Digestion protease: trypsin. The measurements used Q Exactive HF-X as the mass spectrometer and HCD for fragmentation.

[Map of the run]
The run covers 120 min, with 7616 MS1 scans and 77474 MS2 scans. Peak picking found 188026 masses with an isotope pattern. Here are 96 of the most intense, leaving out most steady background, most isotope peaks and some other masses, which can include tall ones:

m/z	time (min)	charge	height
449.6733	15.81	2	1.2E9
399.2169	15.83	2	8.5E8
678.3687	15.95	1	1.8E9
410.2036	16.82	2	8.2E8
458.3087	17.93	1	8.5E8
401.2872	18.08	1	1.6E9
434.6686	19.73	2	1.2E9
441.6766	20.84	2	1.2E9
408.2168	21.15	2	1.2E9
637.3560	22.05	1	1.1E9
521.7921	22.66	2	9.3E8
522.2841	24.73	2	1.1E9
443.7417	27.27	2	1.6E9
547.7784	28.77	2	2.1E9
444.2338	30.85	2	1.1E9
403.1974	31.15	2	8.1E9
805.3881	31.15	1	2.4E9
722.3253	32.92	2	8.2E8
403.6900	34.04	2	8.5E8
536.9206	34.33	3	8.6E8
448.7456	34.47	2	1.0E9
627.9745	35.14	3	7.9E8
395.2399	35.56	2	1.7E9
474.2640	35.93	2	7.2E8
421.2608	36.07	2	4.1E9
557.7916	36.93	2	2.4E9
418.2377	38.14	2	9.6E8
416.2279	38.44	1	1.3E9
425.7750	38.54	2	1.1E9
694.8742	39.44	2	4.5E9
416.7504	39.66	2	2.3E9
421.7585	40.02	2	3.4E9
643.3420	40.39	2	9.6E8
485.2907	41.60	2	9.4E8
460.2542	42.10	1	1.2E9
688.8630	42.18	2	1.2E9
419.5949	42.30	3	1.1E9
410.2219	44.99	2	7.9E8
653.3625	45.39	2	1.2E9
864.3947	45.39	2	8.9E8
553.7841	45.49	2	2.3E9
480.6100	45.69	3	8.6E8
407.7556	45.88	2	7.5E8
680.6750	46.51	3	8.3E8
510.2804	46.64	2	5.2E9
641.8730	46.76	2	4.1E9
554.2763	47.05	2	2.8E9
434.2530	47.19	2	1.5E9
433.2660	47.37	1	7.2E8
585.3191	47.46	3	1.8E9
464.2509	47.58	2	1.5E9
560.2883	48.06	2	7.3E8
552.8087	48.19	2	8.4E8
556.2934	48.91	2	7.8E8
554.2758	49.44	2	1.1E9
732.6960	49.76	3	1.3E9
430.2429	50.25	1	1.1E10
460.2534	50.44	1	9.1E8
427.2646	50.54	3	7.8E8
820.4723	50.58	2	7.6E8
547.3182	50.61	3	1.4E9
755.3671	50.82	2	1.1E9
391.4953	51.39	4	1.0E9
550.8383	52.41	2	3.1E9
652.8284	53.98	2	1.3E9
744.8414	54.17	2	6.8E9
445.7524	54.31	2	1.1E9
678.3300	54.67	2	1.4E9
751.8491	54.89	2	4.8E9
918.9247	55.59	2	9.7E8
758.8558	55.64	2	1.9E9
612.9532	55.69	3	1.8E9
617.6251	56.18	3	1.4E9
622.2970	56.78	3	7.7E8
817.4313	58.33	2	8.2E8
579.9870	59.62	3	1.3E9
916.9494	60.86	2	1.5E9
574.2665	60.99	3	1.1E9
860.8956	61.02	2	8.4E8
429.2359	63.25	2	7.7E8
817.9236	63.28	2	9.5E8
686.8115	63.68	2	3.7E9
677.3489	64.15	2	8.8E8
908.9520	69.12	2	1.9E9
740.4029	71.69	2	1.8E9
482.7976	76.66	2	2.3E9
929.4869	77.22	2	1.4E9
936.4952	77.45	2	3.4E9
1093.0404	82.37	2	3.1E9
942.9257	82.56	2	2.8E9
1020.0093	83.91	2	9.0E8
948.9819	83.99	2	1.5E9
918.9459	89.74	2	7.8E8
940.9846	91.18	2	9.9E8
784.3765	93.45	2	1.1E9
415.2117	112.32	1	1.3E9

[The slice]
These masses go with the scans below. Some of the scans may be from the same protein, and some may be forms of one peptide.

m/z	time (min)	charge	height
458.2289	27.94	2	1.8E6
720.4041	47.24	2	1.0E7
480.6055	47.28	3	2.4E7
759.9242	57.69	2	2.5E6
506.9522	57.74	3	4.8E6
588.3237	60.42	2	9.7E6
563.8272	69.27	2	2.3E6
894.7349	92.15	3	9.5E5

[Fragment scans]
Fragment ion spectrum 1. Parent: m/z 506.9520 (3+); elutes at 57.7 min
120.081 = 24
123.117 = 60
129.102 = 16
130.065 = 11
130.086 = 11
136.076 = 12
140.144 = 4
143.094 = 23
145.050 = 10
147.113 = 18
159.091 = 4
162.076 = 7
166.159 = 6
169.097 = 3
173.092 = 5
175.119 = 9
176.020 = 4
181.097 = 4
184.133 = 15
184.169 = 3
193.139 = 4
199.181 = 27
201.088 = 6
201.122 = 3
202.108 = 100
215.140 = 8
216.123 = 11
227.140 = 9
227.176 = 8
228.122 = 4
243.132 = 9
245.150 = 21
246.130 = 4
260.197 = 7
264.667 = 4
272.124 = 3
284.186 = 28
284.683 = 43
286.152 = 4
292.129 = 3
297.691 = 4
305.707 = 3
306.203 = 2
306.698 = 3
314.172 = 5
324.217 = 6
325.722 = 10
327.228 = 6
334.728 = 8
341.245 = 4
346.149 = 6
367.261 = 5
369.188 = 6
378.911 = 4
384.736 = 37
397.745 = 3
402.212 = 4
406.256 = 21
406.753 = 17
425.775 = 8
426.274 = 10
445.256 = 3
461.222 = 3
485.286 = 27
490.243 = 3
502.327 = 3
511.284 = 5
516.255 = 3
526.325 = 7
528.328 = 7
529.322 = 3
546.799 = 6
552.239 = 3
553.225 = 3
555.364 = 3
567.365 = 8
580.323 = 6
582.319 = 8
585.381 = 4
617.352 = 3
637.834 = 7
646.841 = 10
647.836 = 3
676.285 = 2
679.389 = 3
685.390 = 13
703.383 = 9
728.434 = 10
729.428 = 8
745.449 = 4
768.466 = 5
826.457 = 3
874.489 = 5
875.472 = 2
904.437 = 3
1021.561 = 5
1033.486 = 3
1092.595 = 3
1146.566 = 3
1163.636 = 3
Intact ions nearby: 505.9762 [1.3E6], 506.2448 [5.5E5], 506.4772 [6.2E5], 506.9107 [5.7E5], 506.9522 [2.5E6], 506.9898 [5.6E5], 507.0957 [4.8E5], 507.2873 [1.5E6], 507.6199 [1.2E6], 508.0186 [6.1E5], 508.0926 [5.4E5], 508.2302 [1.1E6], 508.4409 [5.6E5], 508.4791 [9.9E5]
What each peak is: 147.11 is y1; 260.20 is y2; 502.33 is y4; 617.35 is y5; 745.45 is y6; 874.49 is y7; 1021.56 is y8; 511.28 is y8^2+; 1092.60 is y9; 546.80 is y9^2+; 1163.64 is y10; 582.32 is y10^2+; 646.84 is y11^2+; 703.38 is y12^2+; 227.18 is b2; 1146.57 is b10; 129.10 is y1-18; 130.09 is y1-17; 637.83 is y11-18^2+; 199.18 is a2; 120.08 is immonium F
ID: ILEAAFEKDEIIK
Estimated probability: 99%

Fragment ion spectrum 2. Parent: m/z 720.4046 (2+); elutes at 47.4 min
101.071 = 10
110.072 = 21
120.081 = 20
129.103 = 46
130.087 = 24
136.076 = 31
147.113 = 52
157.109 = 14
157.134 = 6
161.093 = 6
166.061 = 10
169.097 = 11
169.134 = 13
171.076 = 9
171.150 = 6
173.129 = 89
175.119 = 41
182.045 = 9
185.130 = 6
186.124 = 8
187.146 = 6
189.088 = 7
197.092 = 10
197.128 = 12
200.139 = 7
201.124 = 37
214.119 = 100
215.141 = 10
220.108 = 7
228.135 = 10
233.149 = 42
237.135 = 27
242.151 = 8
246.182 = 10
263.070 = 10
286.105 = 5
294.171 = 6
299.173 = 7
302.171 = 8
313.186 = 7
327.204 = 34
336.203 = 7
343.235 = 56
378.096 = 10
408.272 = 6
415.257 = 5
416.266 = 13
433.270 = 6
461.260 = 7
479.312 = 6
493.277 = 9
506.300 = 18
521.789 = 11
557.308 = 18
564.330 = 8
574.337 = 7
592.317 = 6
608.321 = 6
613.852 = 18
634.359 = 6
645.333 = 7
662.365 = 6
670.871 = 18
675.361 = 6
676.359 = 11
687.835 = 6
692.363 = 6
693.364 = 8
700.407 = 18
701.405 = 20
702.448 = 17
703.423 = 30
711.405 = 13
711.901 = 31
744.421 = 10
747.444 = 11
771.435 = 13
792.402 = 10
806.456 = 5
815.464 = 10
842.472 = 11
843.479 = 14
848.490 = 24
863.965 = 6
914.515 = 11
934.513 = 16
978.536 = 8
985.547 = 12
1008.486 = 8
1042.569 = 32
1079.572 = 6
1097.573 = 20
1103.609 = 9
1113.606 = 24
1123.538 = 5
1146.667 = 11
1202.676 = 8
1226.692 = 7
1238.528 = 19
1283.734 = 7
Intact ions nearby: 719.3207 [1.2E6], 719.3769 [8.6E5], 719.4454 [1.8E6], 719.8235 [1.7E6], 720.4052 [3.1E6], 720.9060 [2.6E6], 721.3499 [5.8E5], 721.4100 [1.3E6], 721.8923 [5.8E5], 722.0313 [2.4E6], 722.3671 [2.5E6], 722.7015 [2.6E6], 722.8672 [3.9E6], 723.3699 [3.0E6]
What each peak is: 147.11 is y1; 246.18 is y2; 343.24 is y3; 506.30 is y4; 634.36 is y5; 747.44 is y6; 848.49 is y7; 985.55 is y8; 493.28 is y8^2+; 1042.57 is y9; 521.79 is y9^2+; 1113.61 is y10; 557.31 is y10^2+; 1226.69 is y11; 613.85 is y11^2+; 670.87 is y12^2+; 214.12 is b2; 327.20 is b3; 592.32 is b6; 693.36 is b7; 806.46 is b8; 934.51 is b9; 1097.57 is b10; 129.10 is y1-18; 130.09 is y1-17; 197.09 is b2-17; 675.36 is b7-18; 1079.57 is b10-18; 186.12 is a2; 564.33 is a6; 711.41 is p-18^2+; 157.13 is int(LA-28); 169.13 is int(PV-28); 185.13 is int(LA); 187.15 is int(TL-28); 197.13 is int(PV); 200.14 is int(NL-28); 215.14 is int(TL); 228.14 is int(NL); 242.15 is int(LQ); 299.17 is int(NLA); 101.07 is immonium Q; 110.07 is immonium H; 136.08 is immonium Y
ID: VNLAGHTLQYPVK
Estimated probability: 99%

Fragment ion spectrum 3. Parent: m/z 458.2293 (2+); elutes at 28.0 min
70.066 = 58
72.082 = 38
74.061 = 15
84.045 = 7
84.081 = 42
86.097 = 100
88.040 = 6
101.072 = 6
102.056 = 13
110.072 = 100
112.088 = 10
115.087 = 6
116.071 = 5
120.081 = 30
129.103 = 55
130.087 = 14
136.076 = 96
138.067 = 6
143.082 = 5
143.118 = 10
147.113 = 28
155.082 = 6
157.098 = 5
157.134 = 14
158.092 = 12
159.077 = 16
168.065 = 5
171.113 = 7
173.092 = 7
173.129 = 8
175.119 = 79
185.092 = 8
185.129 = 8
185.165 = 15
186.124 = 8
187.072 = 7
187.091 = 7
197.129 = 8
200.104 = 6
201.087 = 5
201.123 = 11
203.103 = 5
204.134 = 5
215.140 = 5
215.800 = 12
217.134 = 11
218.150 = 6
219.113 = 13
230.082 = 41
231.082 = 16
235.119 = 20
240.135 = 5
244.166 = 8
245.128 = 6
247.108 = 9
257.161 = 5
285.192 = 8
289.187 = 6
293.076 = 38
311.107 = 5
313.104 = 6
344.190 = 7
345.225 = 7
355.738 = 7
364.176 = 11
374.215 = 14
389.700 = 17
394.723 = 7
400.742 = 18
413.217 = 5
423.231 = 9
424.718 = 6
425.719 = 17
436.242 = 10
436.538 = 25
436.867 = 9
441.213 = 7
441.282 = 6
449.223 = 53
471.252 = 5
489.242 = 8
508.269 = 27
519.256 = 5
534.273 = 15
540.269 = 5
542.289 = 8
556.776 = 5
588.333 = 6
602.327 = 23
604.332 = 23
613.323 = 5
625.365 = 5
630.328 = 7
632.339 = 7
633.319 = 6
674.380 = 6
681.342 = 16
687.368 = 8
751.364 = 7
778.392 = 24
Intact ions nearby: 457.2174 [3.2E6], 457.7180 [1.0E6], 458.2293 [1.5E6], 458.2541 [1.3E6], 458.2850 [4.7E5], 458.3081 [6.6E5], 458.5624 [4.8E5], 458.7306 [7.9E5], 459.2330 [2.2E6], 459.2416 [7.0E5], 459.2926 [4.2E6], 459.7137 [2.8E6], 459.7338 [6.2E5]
What each peak is: 175.12 is y1; 534.27 is y4; 681.34 is y5; 778.39 is y6; 389.70 is y6^2+; 235.12 is b2; 158.09 is y1-17; 364.18 is b3-18; 449.22 is p-18^2+; 70.07 is immonium P; 72.08 is immonium V; 84.05 is immonium E-18; 102.06 is immonium E; 110.07 is immonium H; 112.09 is immonium R-17; 120.08 is immonium F
ID: HPFMVER
Estimated probability: 95%

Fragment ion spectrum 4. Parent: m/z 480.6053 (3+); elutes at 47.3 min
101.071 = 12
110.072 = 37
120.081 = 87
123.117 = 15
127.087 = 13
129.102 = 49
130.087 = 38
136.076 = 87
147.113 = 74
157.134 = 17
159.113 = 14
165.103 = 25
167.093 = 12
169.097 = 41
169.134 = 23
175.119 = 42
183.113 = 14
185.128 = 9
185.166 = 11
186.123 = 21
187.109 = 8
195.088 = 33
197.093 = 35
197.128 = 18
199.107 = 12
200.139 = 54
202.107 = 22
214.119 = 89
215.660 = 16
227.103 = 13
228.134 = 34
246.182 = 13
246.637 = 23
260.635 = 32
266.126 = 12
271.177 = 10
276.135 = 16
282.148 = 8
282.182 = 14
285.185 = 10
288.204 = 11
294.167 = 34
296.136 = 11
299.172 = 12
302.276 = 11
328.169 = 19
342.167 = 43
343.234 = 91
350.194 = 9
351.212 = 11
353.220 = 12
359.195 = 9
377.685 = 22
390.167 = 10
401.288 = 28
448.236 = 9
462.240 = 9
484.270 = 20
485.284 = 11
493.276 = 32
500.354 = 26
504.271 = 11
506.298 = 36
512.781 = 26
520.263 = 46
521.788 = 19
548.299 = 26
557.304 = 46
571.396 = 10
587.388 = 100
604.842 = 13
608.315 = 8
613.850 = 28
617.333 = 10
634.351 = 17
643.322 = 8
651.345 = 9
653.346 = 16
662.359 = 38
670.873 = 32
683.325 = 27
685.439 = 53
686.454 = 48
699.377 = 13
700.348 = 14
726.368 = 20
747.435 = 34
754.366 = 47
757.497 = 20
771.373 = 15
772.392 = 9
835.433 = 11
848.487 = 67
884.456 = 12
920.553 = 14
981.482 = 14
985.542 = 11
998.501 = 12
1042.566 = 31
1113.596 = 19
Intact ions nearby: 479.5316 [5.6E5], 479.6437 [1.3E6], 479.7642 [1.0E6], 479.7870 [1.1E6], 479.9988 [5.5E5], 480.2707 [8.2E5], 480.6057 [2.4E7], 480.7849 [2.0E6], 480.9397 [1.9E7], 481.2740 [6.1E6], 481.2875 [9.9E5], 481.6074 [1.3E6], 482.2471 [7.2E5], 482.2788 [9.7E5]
The same neutral mass as scan 2, at another charge and at about the same time. Shared peaks include that scan's y8, y8^2+, y9, y9^2+, y10, y10^2+, y11^2+ and y12^2+.
What each peak is: 147.11 is y1; 246.18 is y2; 343.23 is y3; 506.30 is y4; 634.35 is y5; 747.44 is y6; 848.49 is y7; 985.54 is y8; 493.28 is y8^2+; 1042.57 is y9; 521.79 is y9^2+; 1113.60 is y10; 557.30 is y10^2+; 613.85 is y11^2+; 670.87 is y12^2+; 214.12 is b2; 129.10 is y1-18; 130.09 is y1-17; 617.33 is y5-17; 484.27 is y8-18^2+; 512.78 is y9-18^2+; 548.30 is y10-18^2+; 604.84 is y11-18^2+; 662.36 is y12-17^2+; 197.09 is b2-17; 186.12 is a2; 266.13 is int(AGH); 296.14 is int(GHT); 299.17 is int(NLA); 101.07 is immonium Q; 110.07 is immonium H; 136.08 is immonium Y
ID: VNLAGHTLQYPVK
Estimated probability: 99%
Probably co-isolated: RHPEYAVSVLLR, 3+, precursor 480.61. Ions: 175.12 is y1; 288.20 is y2; 294.17 is b2; 401.29 is y3; 500.35 is y4; 520.26 is b4; 587.39 is y5; 683.33 is b5; 686.45 is y6; 754.37 is b6; 757.50 is y7; 920.55 is y8

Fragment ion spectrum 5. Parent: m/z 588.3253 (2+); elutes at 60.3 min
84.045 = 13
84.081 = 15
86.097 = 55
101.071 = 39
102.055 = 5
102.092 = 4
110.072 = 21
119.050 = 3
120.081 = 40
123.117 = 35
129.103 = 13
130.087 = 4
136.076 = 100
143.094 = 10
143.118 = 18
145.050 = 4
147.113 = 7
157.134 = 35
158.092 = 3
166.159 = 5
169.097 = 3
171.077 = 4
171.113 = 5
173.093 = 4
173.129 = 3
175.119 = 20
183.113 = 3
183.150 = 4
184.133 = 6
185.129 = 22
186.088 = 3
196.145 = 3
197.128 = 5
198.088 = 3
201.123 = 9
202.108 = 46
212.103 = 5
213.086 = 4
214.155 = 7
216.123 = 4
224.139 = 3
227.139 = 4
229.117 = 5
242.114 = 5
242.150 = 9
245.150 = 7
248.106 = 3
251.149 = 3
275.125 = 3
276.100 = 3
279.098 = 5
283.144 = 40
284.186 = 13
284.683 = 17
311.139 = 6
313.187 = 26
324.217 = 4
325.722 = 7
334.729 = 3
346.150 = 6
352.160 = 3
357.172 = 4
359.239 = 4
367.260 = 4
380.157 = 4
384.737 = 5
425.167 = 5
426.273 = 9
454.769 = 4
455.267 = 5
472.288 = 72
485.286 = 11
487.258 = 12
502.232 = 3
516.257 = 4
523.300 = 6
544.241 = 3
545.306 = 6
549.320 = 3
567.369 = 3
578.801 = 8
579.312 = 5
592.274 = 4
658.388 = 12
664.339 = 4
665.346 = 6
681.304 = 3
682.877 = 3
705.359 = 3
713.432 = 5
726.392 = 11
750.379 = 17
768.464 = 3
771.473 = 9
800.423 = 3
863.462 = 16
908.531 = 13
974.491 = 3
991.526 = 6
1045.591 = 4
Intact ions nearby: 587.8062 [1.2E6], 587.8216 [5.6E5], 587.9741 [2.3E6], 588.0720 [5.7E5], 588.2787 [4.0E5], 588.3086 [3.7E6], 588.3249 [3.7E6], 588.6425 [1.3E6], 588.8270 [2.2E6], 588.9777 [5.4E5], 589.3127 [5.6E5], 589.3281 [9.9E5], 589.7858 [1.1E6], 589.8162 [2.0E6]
What each peak is: 175.12 is y1; 472.29 is y4; 750.38 is y6; 863.46 is y7; 991.53 is y8; 185.13 is b2; 313.19 is b3; 426.27 is b4; 158.09 is y1-17; 455.27 is y4-17; 974.49 is y8-17; 487.26 is y8-18^2+; 157.13 is a2; 84.05 is immonium Q-17; 86.10 is immonium L/I; 101.07 is immonium Q; 136.08 is immonium Y
ID: ALQLYDPSLR
Estimated probability: 99%
Probably co-isolated: YFSTAFHHILGEAIR, 3+, precursor 587.97. Ions: 311.14 is b2; 359.24 is y3; 545.31 is y5; 658.39 is y6; 771.47 is y7; 908.53 is y8; 1045.59 is y9

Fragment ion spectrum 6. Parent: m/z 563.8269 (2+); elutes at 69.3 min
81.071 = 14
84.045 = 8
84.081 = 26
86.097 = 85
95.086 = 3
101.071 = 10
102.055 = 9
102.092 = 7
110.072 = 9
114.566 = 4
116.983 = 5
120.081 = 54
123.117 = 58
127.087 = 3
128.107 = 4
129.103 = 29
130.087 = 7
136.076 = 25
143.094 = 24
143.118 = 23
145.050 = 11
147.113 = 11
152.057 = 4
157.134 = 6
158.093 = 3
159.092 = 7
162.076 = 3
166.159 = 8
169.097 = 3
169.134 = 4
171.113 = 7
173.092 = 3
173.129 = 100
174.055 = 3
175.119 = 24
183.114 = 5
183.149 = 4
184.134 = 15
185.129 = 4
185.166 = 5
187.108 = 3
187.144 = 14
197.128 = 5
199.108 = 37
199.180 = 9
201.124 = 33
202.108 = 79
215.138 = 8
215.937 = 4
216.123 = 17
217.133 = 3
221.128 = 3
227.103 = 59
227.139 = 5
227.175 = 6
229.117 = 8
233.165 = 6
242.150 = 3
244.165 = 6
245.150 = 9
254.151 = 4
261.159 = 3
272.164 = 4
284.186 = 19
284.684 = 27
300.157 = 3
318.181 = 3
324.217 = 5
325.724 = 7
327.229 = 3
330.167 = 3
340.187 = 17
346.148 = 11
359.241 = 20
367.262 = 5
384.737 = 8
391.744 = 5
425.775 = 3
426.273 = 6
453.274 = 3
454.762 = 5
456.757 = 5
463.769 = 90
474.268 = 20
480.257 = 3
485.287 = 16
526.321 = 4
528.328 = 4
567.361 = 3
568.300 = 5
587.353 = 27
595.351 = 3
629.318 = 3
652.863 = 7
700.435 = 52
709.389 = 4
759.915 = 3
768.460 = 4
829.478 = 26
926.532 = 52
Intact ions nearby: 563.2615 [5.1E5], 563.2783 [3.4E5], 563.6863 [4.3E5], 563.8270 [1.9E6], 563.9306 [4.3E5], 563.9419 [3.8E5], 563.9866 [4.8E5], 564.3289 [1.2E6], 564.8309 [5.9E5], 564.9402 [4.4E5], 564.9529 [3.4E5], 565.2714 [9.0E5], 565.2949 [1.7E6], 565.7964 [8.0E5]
What each peak is: 175.12 is y1; 359.24 is y3; 474.27 is y4; 587.35 is y5; 700.44 is y6; 829.48 is y7; 926.53 is y8; 463.77 is y8^2+; 201.12 is b2; 158.09 is y1-17; 454.76 is y8-18^2+; 183.11 is b2-18; 173.13 is a2; 300.16 is int(DIA); 340.19 is int(PEL); 453.27 is int(PELL); 568.30 is int(PELLD); 84.05 is immonium E-18; 86.10 is immonium L/I; 102.06 is immonium E
ID: TVPELLDIAR
Estimated probability: 99%

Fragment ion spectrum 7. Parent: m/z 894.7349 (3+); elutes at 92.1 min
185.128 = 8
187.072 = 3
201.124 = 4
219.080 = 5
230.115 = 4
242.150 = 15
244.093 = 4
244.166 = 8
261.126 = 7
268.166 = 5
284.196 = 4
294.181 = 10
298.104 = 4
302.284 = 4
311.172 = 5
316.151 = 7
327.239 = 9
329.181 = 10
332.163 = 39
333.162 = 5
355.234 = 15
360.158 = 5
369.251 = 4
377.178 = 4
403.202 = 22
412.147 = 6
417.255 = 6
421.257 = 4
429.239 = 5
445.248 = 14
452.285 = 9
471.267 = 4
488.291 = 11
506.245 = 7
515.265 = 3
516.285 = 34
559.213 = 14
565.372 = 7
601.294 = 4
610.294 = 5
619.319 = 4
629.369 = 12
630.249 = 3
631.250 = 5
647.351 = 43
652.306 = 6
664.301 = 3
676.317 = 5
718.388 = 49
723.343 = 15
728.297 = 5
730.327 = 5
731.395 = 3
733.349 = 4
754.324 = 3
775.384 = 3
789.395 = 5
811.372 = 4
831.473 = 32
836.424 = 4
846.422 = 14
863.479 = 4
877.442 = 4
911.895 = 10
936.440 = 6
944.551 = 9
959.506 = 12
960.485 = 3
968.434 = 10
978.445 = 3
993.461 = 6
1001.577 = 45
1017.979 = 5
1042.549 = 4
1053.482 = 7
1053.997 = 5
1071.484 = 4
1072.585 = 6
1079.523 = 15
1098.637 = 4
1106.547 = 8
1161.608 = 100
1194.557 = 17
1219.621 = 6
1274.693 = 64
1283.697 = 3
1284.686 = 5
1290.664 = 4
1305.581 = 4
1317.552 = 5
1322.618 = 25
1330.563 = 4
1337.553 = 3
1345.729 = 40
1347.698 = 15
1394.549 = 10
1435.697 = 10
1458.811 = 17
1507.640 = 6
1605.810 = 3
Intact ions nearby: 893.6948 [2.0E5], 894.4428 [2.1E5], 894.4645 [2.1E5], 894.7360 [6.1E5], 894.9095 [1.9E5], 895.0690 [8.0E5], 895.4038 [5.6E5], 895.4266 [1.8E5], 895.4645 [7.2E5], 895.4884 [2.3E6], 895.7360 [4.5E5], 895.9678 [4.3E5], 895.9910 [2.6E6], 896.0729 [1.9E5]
What each peak is: 294.18 is y2; 728.30 is y6; 978.45 is y8; 1337.55 is y11; 1394.55 is y12; 1507.64 is y13; 754.32 is y13^2+; 1330.56 is y12-64; 911.90 is b17-18^2+; 968.43 is b18-18^2+
ID: DPEGYAVLTDILGDEDHLGDM(ox)DFK picked at isotope +1
Estimated probability: 35%

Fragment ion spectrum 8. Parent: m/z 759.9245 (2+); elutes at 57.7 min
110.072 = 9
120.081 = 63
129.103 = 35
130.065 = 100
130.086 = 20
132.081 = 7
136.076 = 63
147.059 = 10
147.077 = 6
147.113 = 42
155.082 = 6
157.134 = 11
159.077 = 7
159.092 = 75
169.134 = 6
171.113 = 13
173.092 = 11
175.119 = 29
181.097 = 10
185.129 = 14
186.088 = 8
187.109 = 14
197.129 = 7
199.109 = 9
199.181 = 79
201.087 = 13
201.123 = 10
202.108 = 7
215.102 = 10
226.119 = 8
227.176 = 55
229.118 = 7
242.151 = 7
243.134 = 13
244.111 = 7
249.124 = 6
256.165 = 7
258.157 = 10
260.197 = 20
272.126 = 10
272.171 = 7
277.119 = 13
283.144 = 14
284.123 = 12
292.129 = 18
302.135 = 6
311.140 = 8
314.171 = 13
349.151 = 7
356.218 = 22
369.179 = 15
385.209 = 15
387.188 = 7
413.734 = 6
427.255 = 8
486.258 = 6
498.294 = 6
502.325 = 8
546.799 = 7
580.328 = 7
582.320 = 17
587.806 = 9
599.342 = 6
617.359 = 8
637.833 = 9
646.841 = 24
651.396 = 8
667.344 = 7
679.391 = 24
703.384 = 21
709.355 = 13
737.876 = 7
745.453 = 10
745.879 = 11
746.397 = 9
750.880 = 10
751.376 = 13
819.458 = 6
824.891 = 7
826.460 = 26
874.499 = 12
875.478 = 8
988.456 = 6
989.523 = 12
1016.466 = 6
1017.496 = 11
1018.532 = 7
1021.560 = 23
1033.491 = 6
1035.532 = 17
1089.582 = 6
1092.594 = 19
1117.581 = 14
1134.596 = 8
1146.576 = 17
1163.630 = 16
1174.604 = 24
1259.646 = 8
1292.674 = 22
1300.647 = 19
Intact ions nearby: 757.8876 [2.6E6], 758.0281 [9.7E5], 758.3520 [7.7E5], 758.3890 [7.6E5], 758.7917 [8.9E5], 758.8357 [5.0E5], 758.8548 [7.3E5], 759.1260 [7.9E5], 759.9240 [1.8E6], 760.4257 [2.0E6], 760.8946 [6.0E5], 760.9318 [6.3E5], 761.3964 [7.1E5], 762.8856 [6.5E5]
The same neutral mass as scan 1, at another charge and at about the same time. Recurring here: scan 1's y7, y8, y9, y9^2+, y10, y10^2+, y11^2+ and y12^2+.
What each peak is: 147.11 is y1; 260.20 is y2; 502.33 is y4; 617.36 is y5; 745.45 is y6; 874.50 is y7; 1021.56 is y8; 1092.59 is y9; 546.80 is y9^2+; 1163.63 is y10; 582.32 is y10^2+; 1292.67 is y11; 646.84 is y11^2+; 703.38 is y12^2+; 227.18 is b2; 356.22 is b3; 427.26 is b4; 498.29 is b5; 1146.58 is b10; 1259.65 is b11; 129.10 is y1-18; 130.09 is y1-17; 599.34 is y5-18; 637.83 is y11-18^2+; 199.18 is a2; 272.13 is int(EAA); 314.17 is int(LEA); 385.21 is int(LEAA); 486.26 is int(KDEI); 120.08 is immonium F
ID: ILEAAFEKDEIIK
Estimated probability: 99%

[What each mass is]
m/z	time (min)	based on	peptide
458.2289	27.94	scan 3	HPFMVER
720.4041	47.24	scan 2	VNLAGHTLQYPVK
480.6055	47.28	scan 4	VNLAGHTLQYPVK
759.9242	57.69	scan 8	ILEAAFEKDEIIK
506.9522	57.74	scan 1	ILEAAFEKDEIIK
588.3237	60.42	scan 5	ALQLYDPSLR
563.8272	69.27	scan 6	TVPELLDIAR
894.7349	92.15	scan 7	DPEGYAVLTDILGDEDHLGDM(ox)DFK picked at isotope +1 (only a guess)